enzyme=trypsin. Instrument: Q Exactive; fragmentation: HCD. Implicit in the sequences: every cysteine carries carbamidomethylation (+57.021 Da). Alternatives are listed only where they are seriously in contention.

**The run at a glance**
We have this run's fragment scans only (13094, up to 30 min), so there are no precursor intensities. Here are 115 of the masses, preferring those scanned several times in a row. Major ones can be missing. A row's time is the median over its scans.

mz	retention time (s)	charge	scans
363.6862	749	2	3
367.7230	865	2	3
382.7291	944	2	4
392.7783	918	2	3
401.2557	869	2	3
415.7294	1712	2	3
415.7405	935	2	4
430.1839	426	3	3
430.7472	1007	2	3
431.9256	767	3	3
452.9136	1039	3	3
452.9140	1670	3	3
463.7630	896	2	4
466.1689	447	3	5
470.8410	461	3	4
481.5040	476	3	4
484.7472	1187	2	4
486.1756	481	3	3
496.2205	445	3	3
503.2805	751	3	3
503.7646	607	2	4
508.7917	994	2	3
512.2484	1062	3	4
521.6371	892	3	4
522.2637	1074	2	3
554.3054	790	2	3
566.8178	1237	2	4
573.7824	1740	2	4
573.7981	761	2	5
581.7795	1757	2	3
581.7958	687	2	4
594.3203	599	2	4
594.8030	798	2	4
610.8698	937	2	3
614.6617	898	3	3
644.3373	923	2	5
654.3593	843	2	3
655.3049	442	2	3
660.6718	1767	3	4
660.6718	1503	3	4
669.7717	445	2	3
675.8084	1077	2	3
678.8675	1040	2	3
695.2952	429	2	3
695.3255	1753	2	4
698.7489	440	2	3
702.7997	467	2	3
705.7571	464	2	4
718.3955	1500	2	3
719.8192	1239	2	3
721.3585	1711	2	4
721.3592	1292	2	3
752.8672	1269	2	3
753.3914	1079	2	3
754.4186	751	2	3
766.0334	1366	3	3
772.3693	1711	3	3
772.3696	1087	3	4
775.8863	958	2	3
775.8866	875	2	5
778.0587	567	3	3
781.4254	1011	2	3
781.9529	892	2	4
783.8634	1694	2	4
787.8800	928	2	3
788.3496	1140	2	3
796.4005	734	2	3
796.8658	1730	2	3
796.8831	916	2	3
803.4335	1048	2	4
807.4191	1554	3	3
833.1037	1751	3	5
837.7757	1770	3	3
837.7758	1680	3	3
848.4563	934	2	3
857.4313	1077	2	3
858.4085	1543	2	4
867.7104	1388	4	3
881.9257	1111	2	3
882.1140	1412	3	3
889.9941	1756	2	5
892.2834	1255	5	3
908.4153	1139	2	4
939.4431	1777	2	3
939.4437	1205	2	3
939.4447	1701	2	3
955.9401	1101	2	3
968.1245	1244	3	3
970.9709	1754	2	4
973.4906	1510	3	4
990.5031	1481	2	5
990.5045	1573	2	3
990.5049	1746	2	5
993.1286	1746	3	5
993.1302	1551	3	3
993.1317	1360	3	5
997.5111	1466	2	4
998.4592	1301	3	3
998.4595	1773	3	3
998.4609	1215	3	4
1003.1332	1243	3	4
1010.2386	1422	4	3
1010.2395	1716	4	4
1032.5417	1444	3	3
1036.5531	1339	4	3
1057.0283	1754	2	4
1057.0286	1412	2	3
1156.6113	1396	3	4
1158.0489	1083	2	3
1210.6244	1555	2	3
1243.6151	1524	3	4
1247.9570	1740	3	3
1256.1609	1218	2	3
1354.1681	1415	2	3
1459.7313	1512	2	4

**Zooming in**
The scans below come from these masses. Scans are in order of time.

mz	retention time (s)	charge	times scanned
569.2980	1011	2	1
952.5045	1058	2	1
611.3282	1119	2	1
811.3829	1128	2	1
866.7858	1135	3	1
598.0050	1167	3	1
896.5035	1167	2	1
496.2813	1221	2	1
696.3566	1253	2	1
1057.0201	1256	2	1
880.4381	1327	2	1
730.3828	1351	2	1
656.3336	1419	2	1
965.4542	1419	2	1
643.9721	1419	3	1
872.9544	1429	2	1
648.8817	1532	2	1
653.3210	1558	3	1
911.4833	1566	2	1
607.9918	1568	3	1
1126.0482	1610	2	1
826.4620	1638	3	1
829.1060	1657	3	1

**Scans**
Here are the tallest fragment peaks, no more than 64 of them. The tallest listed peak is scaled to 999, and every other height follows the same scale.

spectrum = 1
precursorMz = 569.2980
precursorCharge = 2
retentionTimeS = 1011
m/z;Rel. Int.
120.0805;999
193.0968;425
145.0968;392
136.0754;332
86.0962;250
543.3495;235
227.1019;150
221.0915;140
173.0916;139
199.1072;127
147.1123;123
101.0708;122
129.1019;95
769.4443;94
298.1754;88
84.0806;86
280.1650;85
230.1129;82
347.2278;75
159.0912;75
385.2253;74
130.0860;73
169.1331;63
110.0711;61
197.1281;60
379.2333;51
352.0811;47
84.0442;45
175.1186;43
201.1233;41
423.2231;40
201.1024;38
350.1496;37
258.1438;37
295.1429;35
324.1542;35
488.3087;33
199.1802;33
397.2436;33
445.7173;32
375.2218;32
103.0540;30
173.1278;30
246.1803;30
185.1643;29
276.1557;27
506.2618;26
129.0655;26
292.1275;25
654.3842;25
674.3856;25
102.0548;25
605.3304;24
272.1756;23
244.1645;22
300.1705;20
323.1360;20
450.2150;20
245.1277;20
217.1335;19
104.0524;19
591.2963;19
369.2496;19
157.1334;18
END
Sequence: TAGAYWLVEK (99%)
Matched peaks:
147.1123	y1 +K
276.1557	y2 +E
375.2218	y3 +V
488.3087	y4 +L
674.3856	y5 +W
173.0916	b2 +TA
230.1129	b3 +G
129.1019	y1-H2O
130.0860	y1-NH3
258.1438	y2-H2O
145.0968	a2
292.1275	int GAY
84.0442	imm E-H2O
84.0806	imm K-NH3
86.0962	imm L/I
102.0548	imm E
136.0754	imm Y
159.0912	imm W

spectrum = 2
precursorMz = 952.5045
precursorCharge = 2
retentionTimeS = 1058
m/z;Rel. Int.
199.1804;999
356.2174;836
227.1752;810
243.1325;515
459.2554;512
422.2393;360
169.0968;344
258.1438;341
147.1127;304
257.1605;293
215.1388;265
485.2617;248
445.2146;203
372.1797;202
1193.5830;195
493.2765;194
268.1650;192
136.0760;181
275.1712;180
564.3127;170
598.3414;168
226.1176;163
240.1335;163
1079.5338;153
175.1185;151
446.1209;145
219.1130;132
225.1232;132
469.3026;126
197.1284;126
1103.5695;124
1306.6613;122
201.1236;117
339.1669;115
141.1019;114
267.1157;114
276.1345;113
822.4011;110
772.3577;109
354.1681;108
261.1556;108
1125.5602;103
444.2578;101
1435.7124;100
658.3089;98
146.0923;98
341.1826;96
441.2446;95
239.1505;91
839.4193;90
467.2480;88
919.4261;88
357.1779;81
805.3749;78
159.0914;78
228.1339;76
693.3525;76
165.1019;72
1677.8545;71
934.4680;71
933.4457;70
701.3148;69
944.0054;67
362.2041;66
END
Sequence: not identified

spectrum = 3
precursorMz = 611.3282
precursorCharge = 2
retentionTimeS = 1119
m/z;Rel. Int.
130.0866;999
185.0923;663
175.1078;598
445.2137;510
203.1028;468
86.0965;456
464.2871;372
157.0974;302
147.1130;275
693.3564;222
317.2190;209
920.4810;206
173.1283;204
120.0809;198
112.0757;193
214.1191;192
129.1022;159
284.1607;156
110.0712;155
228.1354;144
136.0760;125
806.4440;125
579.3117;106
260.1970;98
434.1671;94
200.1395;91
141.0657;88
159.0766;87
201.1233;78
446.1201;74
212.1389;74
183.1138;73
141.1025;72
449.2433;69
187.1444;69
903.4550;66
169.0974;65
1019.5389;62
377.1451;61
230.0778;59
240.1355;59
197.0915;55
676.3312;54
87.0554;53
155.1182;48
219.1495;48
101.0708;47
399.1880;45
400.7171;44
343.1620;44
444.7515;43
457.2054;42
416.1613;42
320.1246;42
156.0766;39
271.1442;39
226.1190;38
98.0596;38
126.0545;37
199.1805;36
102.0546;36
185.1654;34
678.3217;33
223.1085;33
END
Sequence: TTVNLNDFGIK (99%)
Matched peaks:
147.1130	y1 +K
260.1970	y2 +I
317.2190	y3 +G
464.2871	y4 +F
579.3117	y5 +D
693.3564	y6 +N
806.4440	y7 +L
920.4810	y8 +N
203.1028	b2 +TT
129.1022	y1-H2O
130.0866	y1-NH3
676.3312	y6-NH3
903.4550	y8-NH3
185.0923	b2-H2O
284.1607	b3-H2O
399.1880	b4-NH3
175.1078	a2
173.1283	int TV-CO
183.1138	int TV-H2O
200.1395	int NL-CO
201.1233	int TV
214.1191	int VN
228.1354	int NL
230.0778	int ND
320.1246	int DFG
343.1620	int LND
377.1451	int NDF
434.1671	int NDFG
457.2054	int NLND
86.0965	imm L/I
87.0554	imm N
120.0809	imm F

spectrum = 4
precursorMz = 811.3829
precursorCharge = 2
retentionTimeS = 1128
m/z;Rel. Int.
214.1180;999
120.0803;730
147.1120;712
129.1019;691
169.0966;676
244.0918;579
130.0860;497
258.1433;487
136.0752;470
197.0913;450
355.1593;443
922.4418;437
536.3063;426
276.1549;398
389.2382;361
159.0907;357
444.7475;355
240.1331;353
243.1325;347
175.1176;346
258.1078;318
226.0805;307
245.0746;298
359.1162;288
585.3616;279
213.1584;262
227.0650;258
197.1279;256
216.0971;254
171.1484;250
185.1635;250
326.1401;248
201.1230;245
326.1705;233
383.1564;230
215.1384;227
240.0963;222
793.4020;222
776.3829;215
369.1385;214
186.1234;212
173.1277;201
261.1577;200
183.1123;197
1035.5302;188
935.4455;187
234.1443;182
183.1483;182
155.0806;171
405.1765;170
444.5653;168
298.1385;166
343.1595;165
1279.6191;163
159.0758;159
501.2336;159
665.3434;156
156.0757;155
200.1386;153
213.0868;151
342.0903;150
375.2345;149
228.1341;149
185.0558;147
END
Sequence: VNEDELEQEFLEK (99%)
Matched peaks:
147.1120	y1 +K
276.1549	y2 +E
389.2382	y3 +L
536.3063	y4 +F
665.3434	y5 +E
793.4020	y6 +Q
922.4418	y7 +E
1035.5302	y8 +L
214.1180	b2 +VN
343.1595	b3 +E
129.1019	y1-H2O
130.0860	y1-NH3
258.1433	y2-H2O
776.3829	y6-NH3
197.0913	b2-NH3
186.1234	a2
359.1162	int NED
405.1765	int QEF
120.0803	imm F

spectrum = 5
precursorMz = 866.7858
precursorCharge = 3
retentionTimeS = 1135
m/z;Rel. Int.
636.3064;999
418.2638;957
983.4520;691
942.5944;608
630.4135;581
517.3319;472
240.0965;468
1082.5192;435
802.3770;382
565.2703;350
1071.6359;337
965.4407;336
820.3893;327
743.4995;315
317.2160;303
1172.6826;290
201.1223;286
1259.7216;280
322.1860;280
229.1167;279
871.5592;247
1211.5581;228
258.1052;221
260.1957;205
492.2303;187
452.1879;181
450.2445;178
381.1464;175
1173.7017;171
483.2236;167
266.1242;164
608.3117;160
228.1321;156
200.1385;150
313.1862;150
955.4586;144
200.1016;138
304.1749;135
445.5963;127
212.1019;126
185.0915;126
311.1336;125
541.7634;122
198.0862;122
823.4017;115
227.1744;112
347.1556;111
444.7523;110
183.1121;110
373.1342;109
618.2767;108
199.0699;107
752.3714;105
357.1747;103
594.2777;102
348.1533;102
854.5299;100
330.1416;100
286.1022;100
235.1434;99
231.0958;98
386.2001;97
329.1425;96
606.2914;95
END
Sequence: none found

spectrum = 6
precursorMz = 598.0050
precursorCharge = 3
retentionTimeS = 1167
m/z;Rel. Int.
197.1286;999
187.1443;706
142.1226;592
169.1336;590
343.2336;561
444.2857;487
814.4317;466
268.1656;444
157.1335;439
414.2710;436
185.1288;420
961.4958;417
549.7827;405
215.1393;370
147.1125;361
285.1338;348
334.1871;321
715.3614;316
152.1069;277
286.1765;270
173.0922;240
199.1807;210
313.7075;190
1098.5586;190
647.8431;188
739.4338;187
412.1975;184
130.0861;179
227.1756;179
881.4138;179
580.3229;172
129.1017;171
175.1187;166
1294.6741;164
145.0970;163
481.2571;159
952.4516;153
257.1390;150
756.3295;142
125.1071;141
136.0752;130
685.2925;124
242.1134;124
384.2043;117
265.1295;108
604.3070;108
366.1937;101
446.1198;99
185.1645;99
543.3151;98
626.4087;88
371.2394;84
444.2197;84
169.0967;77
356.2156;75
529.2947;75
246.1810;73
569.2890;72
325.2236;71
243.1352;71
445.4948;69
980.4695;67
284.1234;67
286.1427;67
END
Sequence: LTAIVPVHFVGEDAPVK (99%)
Matched peaks:
147.1125	y1 +K
246.1810	y2 +V
343.2336	y3 +P
414.2710	y4 +A
529.2947	y5 +D
715.3614	y7 +GE
814.4317	y8 +V
961.4958	y9 +F
481.2571	y9^2+
1098.5586	y10 +H
549.7827	y10^2+
1294.6741	y12 +PV
647.8431	y12^2+
215.1393	b2 +LT
286.1765	b3 +A
129.1017	y1-H2O
130.0861	y1-NH3
325.2236	y3-H2O
197.1286	b2-H2O
268.1656	b3-H2O
187.1443	a2
145.0970	int TA-CO
157.1335	int AI-CO
169.0967	int AP
173.0922	int TA
185.1288	int AI
257.1390	int HF-CO
284.1234	int DAP
285.1338	int HF
334.1871	int PVH
384.2043	int VHF
580.3229	int PVHFV

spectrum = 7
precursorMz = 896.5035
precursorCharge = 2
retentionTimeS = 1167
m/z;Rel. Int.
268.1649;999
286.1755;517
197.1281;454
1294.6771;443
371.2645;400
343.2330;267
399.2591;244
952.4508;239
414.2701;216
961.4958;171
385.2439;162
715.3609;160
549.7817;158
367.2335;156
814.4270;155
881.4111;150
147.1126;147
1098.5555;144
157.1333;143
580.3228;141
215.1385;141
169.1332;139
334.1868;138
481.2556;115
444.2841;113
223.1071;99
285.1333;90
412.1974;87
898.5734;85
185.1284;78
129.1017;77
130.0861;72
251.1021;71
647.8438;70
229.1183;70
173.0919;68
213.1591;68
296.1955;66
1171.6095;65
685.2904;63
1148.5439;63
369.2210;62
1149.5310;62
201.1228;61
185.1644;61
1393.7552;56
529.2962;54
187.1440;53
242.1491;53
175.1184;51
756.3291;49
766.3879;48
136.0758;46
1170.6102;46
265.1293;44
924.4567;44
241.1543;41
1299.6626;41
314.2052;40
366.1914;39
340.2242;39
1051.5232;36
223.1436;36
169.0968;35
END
Same neutral mass as scan 6, in a different charge state and at about the same time. The peaks in common include that scan's y7, y8, y9, y9^2+, y10, y10^2+, y12 and y12^2+.
Sequence: LTAIVPVHFVGEDAPVK (99%)
Matched peaks:
147.1126	y1 +K
343.2330	y3 +PV
414.2701	y4 +A
529.2962	y5 +D
715.3609	y7 +GE
814.4270	y8 +V
961.4958	y9 +F
481.2556	y9^2+
1098.5555	y10 +H
549.7817	y10^2+
1294.6771	y12 +PV
647.8438	y12^2+
1393.7552	y13 +V
215.1385	b2 +LT
286.1755	b3 +A
399.2591	b4 +I
129.1017	y1-H2O
130.0861	y1-NH3
197.1281	b2-H2O
268.1649	b3-H2O
187.1440	a2
371.2645	a4
157.1333	int AI-CO
169.0968	int AP
173.0919	int TA
185.1284	int AI
185.1644	int IV-CO
213.1591	int IV
285.1333	int HF
296.1955	int VPV
334.1868	int PVH
385.2439	int TAIV
580.3228	int PVHFV

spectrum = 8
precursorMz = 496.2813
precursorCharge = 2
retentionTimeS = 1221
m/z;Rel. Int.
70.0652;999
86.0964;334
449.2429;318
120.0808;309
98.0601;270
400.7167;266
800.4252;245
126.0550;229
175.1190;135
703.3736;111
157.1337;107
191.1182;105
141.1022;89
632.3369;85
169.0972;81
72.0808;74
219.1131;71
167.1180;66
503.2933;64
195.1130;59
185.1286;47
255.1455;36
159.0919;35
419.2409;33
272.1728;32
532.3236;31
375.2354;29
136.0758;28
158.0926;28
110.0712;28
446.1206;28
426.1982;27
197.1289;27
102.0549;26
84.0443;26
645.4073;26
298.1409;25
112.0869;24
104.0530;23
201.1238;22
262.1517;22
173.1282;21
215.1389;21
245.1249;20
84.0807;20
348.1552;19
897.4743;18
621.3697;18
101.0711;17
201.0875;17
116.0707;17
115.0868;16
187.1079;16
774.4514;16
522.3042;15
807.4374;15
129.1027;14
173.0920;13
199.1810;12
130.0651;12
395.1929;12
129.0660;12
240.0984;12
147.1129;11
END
Sequence: ALADVFSLR (98%)
Matched peaks:
175.1190	y1 +R
375.2354	y3 +SL
522.3042	y4 +F
621.3697	y5 +V
807.4374	y7 +AD
185.1286	b2 +AL
158.0926	y1-NH3
167.1180	b2-H2O
157.1337	a2
72.0808	imm V
86.0964	imm L/I
112.0869	imm R-NH3
120.0808	imm F

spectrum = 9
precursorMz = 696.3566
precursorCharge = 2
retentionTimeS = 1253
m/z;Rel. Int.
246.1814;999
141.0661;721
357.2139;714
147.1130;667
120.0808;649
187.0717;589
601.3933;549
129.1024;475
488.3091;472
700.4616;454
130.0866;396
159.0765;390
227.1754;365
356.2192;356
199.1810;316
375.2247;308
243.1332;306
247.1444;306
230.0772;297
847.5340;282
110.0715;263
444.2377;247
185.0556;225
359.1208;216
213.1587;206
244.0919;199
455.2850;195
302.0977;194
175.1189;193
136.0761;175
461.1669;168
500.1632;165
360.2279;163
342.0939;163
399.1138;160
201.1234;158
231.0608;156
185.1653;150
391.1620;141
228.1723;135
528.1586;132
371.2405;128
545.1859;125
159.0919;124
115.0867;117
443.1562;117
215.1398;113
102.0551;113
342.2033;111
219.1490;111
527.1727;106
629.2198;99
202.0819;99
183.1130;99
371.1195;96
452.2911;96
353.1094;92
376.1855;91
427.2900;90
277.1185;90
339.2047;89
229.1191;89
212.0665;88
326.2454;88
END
Sequence: ADDNEFVLLEVK (99%)
Matched peaks:
147.1130	y1 +K
246.1814	y2 +V
375.2247	y3 +E
488.3091	y4 +L
601.3933	y5 +L
700.4616	y6 +V
847.5340	y7 +F
187.0717	b2 +AD
302.0977	b3 +D
545.1859	b5 +NE
129.1024	y1-H2O
130.0866	y1-NH3
228.1723	y2-H2O
357.2139	y3-H2O
399.1138	b4-NH3
527.1727	b5-H2O
528.1586	b5-NH3
159.0765	a2
185.1653	int VL-CO
199.1810	int LL-CO
201.1234	int EV-CO
202.0819	int DN-CO
213.1587	int VL
215.1398	int LE-CO
219.1490	int FV-CO
227.1754	int LL
229.1191	int EV
230.0772	int DN
231.0608	int DD
243.1332	int LE
244.0919	int NE
247.1444	int FV
277.1185	int EF
326.2454	int VLL
342.2033	int LEV
356.2192	int LLE
359.1208	int DNE
360.2279	int FVL
376.1855	int EFV
391.1620	int NEF
455.2850	int VLLE
102.0551	imm E
120.0808	imm F

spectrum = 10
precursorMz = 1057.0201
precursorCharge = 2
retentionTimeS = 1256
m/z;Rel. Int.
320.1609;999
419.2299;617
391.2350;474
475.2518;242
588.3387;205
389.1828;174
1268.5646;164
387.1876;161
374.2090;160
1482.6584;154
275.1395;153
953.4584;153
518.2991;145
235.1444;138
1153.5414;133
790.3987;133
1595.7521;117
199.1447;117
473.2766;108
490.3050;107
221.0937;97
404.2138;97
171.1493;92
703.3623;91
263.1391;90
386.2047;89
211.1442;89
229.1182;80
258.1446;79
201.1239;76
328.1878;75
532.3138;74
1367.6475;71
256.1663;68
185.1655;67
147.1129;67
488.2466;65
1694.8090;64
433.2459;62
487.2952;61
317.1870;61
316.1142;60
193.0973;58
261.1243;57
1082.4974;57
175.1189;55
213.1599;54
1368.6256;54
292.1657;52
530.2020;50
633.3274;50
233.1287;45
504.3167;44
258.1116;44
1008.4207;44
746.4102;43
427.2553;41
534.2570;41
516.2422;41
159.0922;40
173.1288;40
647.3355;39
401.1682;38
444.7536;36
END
Sequence: VGYVVIDVDAEYSDLAQEK (99%)
Matched peaks:
147.1129	y1 +K
404.2138	y3 +QE
475.2518	y4 +A
588.3387	y5 +L
703.3623	y6 +D
790.3987	y7 +S
953.4584	y8 +Y
1082.4974	y9 +E
1153.5414	y10 +A
1268.5646	y11 +D
1367.6475	y12 +V
1482.6584	y13 +D
1595.7521	y14 +I
1694.8090	y15 +V
320.1609	b3 +VGY
419.2299	b4 +V
518.2991	b5 +V
746.4102	b7 +ID
258.1446	y2-H2O
386.2047	y3-H2O
387.1876	y3-NH3
292.1657	a3
391.2350	a4
490.3050	a5
171.1493	int VV-CO
185.1655	int VI-CO
193.0973	int GY-CO
199.1447	int VV
201.1239	int ID-CO
213.1599	int VI
221.0937	int GY
229.1182	int ID
235.1444	int YV-CO
263.1391	int YV
316.1142	int DAE
328.1878	int VID
401.1682	int DVDA
427.2553	int VVID

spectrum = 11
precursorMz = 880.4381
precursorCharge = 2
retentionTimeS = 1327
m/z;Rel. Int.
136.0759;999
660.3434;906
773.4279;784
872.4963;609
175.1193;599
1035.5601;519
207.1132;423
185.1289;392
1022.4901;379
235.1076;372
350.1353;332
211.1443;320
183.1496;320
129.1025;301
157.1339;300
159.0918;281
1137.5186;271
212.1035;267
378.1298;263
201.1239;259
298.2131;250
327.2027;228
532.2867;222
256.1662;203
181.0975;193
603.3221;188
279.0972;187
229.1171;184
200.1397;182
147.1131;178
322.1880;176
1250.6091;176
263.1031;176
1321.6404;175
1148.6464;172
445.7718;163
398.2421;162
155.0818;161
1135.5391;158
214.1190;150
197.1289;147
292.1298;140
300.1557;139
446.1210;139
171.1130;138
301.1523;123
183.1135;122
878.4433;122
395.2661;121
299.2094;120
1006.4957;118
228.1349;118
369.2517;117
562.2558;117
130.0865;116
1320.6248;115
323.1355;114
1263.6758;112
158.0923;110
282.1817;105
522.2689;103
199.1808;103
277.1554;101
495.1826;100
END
Sequence: AYDFDLYVIGAGSGGVR (99%)
Matched peaks:
175.1193	y1 +R
532.2867	y6
603.3221	y7 +A
660.3434	y8 +G
773.4279	y9 +I
872.4963	y10 +V
1035.5601	y11 +Y
1148.6464	y12 +L
1263.6758	y13 +D
235.1076	b2 +AY
350.1353	b3 +D
158.0923	y1-NH3
207.1132	a2
171.1130	int IG
201.1239	int DL-CO
214.1190	int GGV
229.1171	int DL
263.1031	int DF
277.1554	int LY
279.0972	int YD
301.1523	int SGGV
378.1298	int DFD
136.0759	imm Y

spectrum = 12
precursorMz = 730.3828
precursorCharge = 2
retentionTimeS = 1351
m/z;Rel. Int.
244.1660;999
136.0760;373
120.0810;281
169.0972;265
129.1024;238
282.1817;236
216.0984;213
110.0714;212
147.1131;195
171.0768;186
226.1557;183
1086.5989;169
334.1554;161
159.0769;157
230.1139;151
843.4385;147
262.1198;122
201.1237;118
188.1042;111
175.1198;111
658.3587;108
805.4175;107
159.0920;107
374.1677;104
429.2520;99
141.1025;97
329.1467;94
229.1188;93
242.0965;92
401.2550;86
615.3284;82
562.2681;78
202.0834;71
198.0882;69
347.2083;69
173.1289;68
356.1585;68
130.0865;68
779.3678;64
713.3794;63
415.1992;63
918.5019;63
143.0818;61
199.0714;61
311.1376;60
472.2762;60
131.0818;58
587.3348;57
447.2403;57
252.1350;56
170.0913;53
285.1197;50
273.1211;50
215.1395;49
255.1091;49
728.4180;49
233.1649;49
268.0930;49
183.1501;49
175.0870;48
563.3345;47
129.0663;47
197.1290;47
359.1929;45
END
Sequence: ASNTPAIFWLDPK (99%)
Matched peaks:
147.1131	y1 +K
244.1660	y2 +P
359.1929	y3 +D
472.2762	y4 +L
658.3587	y5 +W
918.5019	y7 +IF
1086.5989	y9 +PA
159.0769	b2 +AS
273.1211	b3 +N
374.1677	b4 +T
129.1024	y1-H2O
130.0865	y1-NH3
226.1557	y2-H2O
255.1091	b3-H2O
356.1585	b4-H2O
131.0818	a2
282.1817	int PAI
415.1992	int WLD
429.2520	int PAIF
447.2403	int IFW
562.2681	int FWLD
615.3284	int PAIFW
728.4180	int PAIFWL
120.0810	imm F
159.0920	imm W

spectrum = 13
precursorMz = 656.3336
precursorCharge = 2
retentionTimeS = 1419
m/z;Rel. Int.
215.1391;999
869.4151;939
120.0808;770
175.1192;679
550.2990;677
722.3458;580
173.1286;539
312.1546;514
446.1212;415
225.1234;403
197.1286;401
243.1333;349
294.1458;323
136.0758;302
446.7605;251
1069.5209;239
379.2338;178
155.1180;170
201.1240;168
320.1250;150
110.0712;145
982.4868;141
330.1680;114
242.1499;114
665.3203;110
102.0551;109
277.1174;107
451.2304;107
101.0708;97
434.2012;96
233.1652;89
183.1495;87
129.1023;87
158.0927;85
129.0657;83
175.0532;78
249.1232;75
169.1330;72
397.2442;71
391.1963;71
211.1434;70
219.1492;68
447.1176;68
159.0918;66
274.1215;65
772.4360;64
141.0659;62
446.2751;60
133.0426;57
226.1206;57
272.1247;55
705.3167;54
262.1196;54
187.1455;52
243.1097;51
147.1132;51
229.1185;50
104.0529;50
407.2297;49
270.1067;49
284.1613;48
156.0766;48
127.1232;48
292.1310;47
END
Sequence: ELSIFGDVFER (99%)
Matched peaks:
175.1192	y1 +R
451.2304	y3 +FE
550.2990	y4 +V
665.3203	y5 +D
722.3458	y6 +G
869.4151	y7 +F
982.4868	y8 +I
1069.5209	y9 +S
243.1333	b2 +EL
330.1680	b3 +S
158.0927	y1-NH3
434.2012	y3-NH3
705.3167	y6-NH3
225.1234	b2-H2O
312.1546	b3-H2O
102.0551	a1
215.1391	a2
173.1286	int LS-CO
201.1240	int LS
249.1232	int FE-CO
272.1247	int GDV
277.1174	int FE
320.1250	int FGD
120.0808	imm F

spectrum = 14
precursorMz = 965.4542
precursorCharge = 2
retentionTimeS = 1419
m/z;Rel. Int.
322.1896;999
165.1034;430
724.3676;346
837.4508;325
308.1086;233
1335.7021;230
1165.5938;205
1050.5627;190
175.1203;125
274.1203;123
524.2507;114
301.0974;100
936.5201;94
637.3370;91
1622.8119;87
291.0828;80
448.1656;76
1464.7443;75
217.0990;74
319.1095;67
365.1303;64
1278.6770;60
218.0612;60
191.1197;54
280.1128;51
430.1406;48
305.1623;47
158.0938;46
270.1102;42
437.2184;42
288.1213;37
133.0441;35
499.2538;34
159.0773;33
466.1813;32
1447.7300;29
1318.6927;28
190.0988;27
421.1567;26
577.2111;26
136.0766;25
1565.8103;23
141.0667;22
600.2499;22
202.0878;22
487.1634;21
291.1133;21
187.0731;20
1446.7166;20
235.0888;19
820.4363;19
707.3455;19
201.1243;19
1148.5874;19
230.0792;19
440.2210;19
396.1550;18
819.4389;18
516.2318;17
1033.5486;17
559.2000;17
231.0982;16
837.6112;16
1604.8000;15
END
Sequence: FCGTEGLDNVLSLSDFR (99%)
Matched peaks:
175.1203	y1 +R
322.1896	y2 +F
437.2184	y3 +D
524.2507	y4 +S
637.3370	y5 +L
724.3676	y6 +S
837.4508	y7 +L
936.5201	y8 +V
1050.5627	y9 +N
1165.5938	y10 +D
1278.6770	y11 +L
1335.7021	y12 +G
1464.7443	y13 +E
1622.8119	y15 +GT
308.1086	b2 +FC
365.1303	b3 +G
466.1813	b4 +T
158.0938	y1-NH3
305.1623	y2-NH3
707.3455	y6-NH3
819.4389	y7-H2O
1033.5486	y9-NH3
1447.7300	y13-NH3
1604.8000	y15-H2O
448.1656	b4-H2O
577.2111	b5-H2O
280.1128	a2
141.0667	int GT-H2O
159.0773	int GT
187.0731	int EG
201.1243	int LS
218.0612	int CG
230.0792	int DN
231.0982	int TE
270.1102	int GTE-H2O
288.1213	int GTE
301.0974	int CGT-H2O
319.1095	int CGT
133.0441	imm C(cam)

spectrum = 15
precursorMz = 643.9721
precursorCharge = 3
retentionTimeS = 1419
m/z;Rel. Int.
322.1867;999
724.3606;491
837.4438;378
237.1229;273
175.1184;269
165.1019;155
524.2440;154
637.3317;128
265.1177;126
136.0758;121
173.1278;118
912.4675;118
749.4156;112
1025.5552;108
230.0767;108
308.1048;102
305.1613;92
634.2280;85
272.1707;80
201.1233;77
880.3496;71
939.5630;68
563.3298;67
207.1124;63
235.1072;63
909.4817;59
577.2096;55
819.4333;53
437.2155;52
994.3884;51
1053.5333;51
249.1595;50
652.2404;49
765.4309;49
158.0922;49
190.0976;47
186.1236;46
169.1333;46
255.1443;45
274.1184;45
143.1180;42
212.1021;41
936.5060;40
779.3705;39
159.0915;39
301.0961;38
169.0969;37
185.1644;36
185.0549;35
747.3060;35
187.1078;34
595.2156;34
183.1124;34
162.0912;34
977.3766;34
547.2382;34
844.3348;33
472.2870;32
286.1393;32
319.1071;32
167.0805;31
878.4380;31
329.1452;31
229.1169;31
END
Same neutral mass as scan 14, in a different charge state and at about the same time. The peaks in common include scan 14's y1, y2, y3, y4, y5, y6, y7 and y8.
Sequence: FCGTEGLDNVLSLSDFR (99%)
Matched peaks:
175.1184	y1 +R
322.1867	y2 +F
437.2155	y3 +D
524.2440	y4 +S
637.3317	y5 +L
724.3606	y6 +S
837.4438	y7 +L
936.5060	y8 +V
308.1048	b2 +FC
595.2156	b5 +GTE
652.2404	b6 +G
880.3496	b8 +LD
994.3884	b9 +N
158.0922	y1-NH3
305.1613	y2-NH3
819.4333	y7-H2O
577.2096	b5-H2O
634.2280	b6-H2O
747.3060	b7-H2O
173.1278	int LS-CO
183.1124	int LS-H2O
201.1233	int LS
229.1169	int LD
230.0767	int DN
286.1393	int GLD
301.0961	int CGT-H2O
319.1071	int CGT
329.1452	int DNV

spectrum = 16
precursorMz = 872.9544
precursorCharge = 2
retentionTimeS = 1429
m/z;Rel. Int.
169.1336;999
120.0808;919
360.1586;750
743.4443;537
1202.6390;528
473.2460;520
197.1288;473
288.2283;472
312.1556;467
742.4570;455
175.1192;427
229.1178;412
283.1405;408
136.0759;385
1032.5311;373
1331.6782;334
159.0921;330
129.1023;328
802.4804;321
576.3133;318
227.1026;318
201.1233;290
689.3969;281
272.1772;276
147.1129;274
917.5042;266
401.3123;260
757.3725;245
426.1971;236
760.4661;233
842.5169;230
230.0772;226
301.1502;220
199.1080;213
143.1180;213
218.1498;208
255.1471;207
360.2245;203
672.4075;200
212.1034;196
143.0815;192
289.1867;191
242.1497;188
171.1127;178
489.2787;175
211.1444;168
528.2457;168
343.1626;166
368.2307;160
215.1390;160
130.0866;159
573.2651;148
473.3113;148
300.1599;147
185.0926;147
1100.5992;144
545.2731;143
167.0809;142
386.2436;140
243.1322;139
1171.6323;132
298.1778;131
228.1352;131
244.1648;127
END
Sequence: AATGIEGLDDILSGGLSR (99%)
Matched peaks:
175.1192	y1 +R
489.2787	y5
576.3133	y6 +S
689.3969	y7 +L
802.4804	y8 +I
917.5042	y9 +D
1032.5311	y10 +D
1202.6390	y12 +GL
1331.6782	y13 +E
143.0815	b2 +AA
301.1502	b4 +TG
283.1405	b4-H2O
228.1352	int GGL
Likely co-fragmented peptide: PVDNFAEEVAAQLAAAK (2+), giving y1 147.1129, b2 197.1288, y2 218.1498, y3 289.1867, b3 312.1556, y4 360.2245, b4 426.1971, y5 473.3113, b5 573.2651, y7 672.4075, y8 743.4443, y11 1100.5992, y12 1171.6323

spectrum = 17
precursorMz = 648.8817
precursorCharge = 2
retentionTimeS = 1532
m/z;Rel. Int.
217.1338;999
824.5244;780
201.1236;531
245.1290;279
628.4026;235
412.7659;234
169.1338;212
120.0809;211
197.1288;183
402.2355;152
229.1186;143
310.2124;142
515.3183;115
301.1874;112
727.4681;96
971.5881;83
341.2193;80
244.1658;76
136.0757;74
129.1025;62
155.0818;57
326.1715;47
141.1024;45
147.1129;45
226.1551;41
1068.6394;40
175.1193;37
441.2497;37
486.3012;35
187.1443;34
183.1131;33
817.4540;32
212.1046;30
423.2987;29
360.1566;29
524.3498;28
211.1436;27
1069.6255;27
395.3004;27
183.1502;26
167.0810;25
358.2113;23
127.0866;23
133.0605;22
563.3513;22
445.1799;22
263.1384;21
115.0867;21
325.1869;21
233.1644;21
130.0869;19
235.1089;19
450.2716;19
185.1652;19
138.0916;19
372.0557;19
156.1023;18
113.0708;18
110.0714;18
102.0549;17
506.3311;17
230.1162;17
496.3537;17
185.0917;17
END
Sequence: DLPFPVILTGPK (99%)
Matched peaks:
147.1129	y1 +K
244.1658	y2 +P
301.1874	y3 +G
402.2355	y4 +T
515.3183	y5 +L
628.4026	y6 +I
727.4681	y7 +V
824.5244	y8 +P
412.7659	y8^2+
971.5881	y9 +F
486.3012	y9^2+
1068.6394	y10 +P
229.1186	b2 +DL
326.1715	b3 +P
129.1025	y1-H2O
130.0869	y1-NH3
226.1551	y2-H2O
201.1236	a2
127.0866	int GP-CO
155.0818	int GP
169.1338	int PV-CO
183.1502	int LP-CO
197.1288	int PV
211.1436	int LP
217.1338	int PF-CO
245.1290	int PF
310.2124	int PVI
358.2113	int LPF
423.2987	int PVIL
441.2497	int PFPV
120.0809	imm F

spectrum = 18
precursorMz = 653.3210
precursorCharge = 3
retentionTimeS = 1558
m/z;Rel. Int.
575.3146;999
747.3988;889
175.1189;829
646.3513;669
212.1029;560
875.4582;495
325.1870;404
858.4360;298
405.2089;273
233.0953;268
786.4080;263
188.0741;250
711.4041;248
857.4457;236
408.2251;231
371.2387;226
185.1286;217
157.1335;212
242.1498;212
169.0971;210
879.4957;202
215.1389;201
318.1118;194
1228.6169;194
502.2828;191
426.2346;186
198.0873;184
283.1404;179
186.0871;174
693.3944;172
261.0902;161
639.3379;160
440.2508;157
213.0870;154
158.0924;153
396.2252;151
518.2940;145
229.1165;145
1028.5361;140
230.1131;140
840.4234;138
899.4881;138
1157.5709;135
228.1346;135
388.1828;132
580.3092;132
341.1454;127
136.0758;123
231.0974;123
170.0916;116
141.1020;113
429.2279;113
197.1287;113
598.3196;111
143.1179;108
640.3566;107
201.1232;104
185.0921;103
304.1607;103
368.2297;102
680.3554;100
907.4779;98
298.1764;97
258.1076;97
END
Sequence: MEGAVELAEEIFHMPVR (99%)
Matched peaks:
175.1189	y1 +R
371.2387	y3 +PV
502.2828	y4 +M
639.3379	y5 +H
786.4080	y6 +F
899.4881	y7 +I
1028.5361	y8 +E
1157.5709	y9 +E
1228.6169	y10 +A
261.0902	b2 +ME
318.1118	b3 +G
158.0924	y1-NH3
840.4234	y15-H2O^2+
233.0953	a2
228.1346	int GAV
258.1076	int EGA

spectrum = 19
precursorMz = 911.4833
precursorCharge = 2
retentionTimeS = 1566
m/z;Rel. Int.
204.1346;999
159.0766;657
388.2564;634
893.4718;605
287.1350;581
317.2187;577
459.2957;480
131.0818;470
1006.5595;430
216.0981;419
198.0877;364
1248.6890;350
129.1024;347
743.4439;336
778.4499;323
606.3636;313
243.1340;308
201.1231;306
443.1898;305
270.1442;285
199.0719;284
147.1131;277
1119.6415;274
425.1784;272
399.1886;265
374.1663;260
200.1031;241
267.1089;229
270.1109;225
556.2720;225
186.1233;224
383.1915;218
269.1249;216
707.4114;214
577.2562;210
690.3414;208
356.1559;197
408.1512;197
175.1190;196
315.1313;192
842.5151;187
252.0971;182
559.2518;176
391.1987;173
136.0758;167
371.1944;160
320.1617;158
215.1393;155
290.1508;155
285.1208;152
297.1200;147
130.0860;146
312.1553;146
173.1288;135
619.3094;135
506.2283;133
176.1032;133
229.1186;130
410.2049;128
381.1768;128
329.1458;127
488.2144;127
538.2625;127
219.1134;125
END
Sequence: SAQSSIELLDATFAALGK (99%)
Matched peaks:
147.1131	y1 +K
204.1346	y2 +G
317.2187	y3 +L
388.2564	y4 +A
459.2957	y5 +A
606.3636	y6 +F
707.4114	y7 +T
778.4499	y8 +A
893.4718	y9 +D
1006.5595	y10 +L
1119.6415	y11 +L
1248.6890	y12 +E
159.0766	b2 +SA
287.1350	b3 +Q
374.1663	b4 +S
129.1024	y1-H2O
130.0860	y1-NH3
186.1233	y2-H2O
269.1249	b3-H2O
270.1109	b3-NH3
356.1559	b4-H2O
443.1898	b5-H2O
556.2720	b6-H2O
131.0818	a2
173.1288	int SI-CO
198.0877	int QS-H2O
200.1031	int AQ
201.1231	int SI
215.1393	int IE-CO
216.0981	int QS
219.1134	int FA
229.1186	int LD
243.1340	int IE
290.1508	int FAA
320.1617	int ATF
391.1987	int ATFA

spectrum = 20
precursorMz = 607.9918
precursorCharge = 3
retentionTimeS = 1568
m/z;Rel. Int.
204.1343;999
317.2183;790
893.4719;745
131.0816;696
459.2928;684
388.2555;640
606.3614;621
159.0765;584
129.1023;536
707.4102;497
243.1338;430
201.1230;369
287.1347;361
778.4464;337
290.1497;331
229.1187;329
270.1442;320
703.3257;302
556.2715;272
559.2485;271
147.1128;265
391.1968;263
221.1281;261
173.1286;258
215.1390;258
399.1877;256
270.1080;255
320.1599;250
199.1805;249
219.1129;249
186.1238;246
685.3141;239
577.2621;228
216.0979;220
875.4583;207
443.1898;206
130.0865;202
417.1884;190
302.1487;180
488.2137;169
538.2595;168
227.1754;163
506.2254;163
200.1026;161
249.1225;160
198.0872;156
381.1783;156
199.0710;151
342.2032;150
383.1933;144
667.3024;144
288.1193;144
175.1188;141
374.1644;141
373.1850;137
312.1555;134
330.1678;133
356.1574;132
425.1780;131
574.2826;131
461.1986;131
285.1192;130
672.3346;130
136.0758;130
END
The same neutral mass as scan 19, at another charge and at about the same time. Shared peaks include that scan's y2, y3, y4, y5, y6, y7, y8 and y9.
Sequence: SAQSSIELLDATFAALGK (99%)
Matched peaks:
147.1128	y1 +K
204.1343	y2 +G
317.2183	y3 +L
388.2555	y4 +A
459.2928	y5 +A
606.3614	y6 +F
707.4102	y7 +T
778.4464	y8 +A
893.4719	y9 +D
159.0765	b2 +SA
287.1347	b3 +Q
374.1644	b4 +S
461.1986	b5 +S
574.2826	b6 +I
703.3257	b7 +E
129.1023	y1-H2O
130.0865	y1-NH3
186.1238	y2-H2O
875.4583	y9-H2O
270.1080	b3-NH3
356.1574	b4-H2O
443.1898	b5-H2O
556.2715	b6-H2O
685.3141	b7-H2O
131.0816	a2
173.1286	int SI-CO
198.0872	int QS-H2O
199.1805	int LL-CO
200.1026	int AQ
201.1230	int SI
215.1390	int IE-CO
216.0979	int QS
219.1129	int FA
221.1281	int TF-CO
227.1754	int LL
229.1187	int LD
243.1338	int IE
249.1225	int TF
288.1193	int DAT
290.1497	int FAA
302.1487	int ATF-H2O
312.1555	int SIE-H2O
320.1599	int ATF
330.1678	int SIE
342.2032	int LLD
391.1968	int ATFA

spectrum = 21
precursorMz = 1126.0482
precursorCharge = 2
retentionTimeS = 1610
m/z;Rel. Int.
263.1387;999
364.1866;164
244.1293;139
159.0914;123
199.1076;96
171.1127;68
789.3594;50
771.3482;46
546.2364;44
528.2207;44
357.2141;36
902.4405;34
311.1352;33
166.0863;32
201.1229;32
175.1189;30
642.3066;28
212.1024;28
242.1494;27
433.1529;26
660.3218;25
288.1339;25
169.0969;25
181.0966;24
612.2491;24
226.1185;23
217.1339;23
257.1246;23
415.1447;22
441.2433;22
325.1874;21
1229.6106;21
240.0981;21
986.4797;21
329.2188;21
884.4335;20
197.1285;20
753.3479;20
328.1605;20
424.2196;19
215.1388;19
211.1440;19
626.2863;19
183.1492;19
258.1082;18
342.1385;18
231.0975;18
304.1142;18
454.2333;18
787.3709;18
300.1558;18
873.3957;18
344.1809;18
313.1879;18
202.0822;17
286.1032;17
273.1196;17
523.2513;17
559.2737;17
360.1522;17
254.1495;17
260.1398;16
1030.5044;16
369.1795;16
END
Sequence: SGVISDTELQQALSNGTWTPF (99%)
Matched peaks:
166.0863	y1 +F
263.1387	y2 +P
364.1866	y3 +T
244.1293	b3 +SGV
357.2141	b4 +I
559.2737	b6 +SD
660.3218	b7 +T
789.3594	b8 +E
902.4405	b9 +L
1030.5044	b10 +Q
1229.6106	b12 +QA
226.1185	b3-H2O
642.3066	b7-H2O
771.3482	b8-H2O
884.4335	b9-H2O
329.2188	a4
171.1127	int TP-CO
181.0966	int TP-H2O
199.1076	int TP
201.1229	int IS
202.0822	int SN
231.0975	int TE
242.1494	int LQ
257.1246	int QQ
260.1398	int TW-CO
273.1196	int NGT
286.1032	int SDT-H2O
288.1339	int TW
304.1142	int SDT
313.1879	int QAL
328.1605	int QQA
344.1809	int TEL
360.1522	int SNGT
441.2433	int LQQA
159.0914	imm W

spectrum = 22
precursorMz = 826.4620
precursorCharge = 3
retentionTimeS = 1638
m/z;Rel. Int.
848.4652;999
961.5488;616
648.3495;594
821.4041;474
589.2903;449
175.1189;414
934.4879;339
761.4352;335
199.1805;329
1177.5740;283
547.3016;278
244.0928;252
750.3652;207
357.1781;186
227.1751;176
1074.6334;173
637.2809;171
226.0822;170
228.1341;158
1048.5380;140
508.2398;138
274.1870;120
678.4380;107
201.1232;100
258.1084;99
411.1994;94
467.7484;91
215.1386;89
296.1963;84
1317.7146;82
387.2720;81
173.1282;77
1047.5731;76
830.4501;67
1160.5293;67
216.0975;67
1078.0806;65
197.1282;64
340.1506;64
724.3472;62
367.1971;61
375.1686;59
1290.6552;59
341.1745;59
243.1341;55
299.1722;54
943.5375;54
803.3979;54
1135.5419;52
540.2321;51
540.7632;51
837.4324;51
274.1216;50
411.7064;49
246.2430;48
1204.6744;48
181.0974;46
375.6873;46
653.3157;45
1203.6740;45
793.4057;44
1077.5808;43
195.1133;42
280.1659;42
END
Sequence: LLPPPSEELALNELLSLTCLVR (95%)
Matched peaks:
175.1189	y1 +R
274.1870	y2 +V
387.2720	y3 +L
547.3016	y4 +C
648.3495	y5 +T
761.4352	y6 +L
848.4652	y7 +S
961.5488	y8 +L
1074.6334	y9 +L
1203.6740	y10 +E
1317.7146	y11 +N
1077.5808	y19^2+
227.1751	b2 +LL
1047.5731	b10
830.4501	y7-H2O
943.5375	y8-H2O
199.1805	a2
173.1282	int LS-CO
195.1133	int PP
197.1282	int LT-H2O
201.1232	int LS
215.1386	int LT
216.0975	int NE-CO
226.0822	int NE-H2O
228.1341	int LN
243.1341	int EL
244.0928	int NE
274.1216	int CL
299.1722	int ALN
357.1781	int LNE
375.1686	int LTC
508.2398	int PPPSE
540.2321	int PPSEE
637.2809	int PPPSEE
653.3157	int PPSEEL
1078.0806	y19^2+ M+1
1204.6744	y10 M+1

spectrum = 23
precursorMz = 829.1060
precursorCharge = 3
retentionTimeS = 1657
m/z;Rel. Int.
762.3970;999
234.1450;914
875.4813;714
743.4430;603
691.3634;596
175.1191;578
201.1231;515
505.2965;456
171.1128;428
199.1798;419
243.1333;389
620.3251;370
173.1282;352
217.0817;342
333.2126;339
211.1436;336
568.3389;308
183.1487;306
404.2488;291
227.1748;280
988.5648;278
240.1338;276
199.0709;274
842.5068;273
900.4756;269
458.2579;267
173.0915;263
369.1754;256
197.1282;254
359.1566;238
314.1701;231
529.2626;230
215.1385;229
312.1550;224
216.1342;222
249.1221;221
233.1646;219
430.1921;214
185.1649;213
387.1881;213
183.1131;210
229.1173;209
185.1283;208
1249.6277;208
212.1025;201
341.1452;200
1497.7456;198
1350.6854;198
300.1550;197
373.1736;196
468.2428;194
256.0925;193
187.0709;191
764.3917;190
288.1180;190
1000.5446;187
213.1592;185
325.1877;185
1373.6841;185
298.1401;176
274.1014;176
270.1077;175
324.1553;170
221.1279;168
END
Sequence: LGSEVTVLEALDTFLLAADTAVSK + a sodium ion in place of a proton (+21.982 Da) (site open) (90%)
Matched peaks:
234.1450	y2 +SK
333.2126	y3 +V
404.2488	y4 +A
505.2965	y5 +T
620.3251	y6 +D
691.3634	y7 +A
762.3970	y8 +A
875.4813	y9 +L
988.5648	y10 +L
1373.6841	y13 +D[Cation:Na]TF
900.4756	y17^2+
1000.5446	y19^2+ +TV
171.1128	b2 +LG
387.1881	b4 +SE
1249.6277	b12
1350.6854	b13 +T
1497.7456	b14 +F
216.1342	y2-H2O
240.1338	b3-H2O
369.1754	b4-H2O
468.2428	b5-H2O
173.0915	int TA
173.1282	int VT-CO
183.1131	int VT-H2O
185.1283	int AL
185.1649	int VL-CO
187.0709	int AD
199.0709	int SE-H2O
199.1798	int LL-CO
201.1231	int VT
213.1592	int VL
215.1385	int LE-CO
217.0817	int SE
221.1279	int TF-CO
227.1748	int LL
229.1173	int EV
243.1333	int LE
249.1221	int TF
256.0925	int GSE-H2O
270.1077	int ADT-H2O
274.1014	int GSE
288.1180	int ADT
314.1701	int LEA
359.1566	int AADT
373.1736	int GSEV

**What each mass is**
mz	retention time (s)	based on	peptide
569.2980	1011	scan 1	TAGAYWLVEK
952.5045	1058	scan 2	no label
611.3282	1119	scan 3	TTVNLNDFGIK
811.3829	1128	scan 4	VNEDELEQEFLEK
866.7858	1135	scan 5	no label
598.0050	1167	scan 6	LTAIVPVHFVGEDAPVK
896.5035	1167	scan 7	LTAIVPVHFVGEDAPVK
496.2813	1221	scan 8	ALADVFSLR
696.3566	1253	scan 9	ADDNEFVLLEVK
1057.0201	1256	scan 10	VGYVVIDVDAEYSDLAQEK
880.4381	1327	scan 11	AYDFDLYVIGAGSGGVR
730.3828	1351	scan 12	ASNTPAIFWLDPK
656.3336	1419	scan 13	ELSIFGDVFER
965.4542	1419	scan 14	FCGTEGLDNVLSLSDFR
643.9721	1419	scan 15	FCGTEGLDNVLSLSDFR
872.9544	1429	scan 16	AATGIEGLDDILSGGLSR
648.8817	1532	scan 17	DLPFPVILTGPK
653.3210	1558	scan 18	MEGAVELAEEIFHMPVR
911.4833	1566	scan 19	SAQSSIELLDATFAALGK
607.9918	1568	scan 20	SAQSSIELLDATFAALGK
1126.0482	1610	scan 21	SGVISDTELQQALSNGTWTPF
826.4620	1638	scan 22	LLPPPSEELALNELLSLTCLVR
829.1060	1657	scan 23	LGSEVTVLEALDTFLLAADTAVSK, carrying a sodium ion in place of a proton (+21.982 Da) at an undetermined site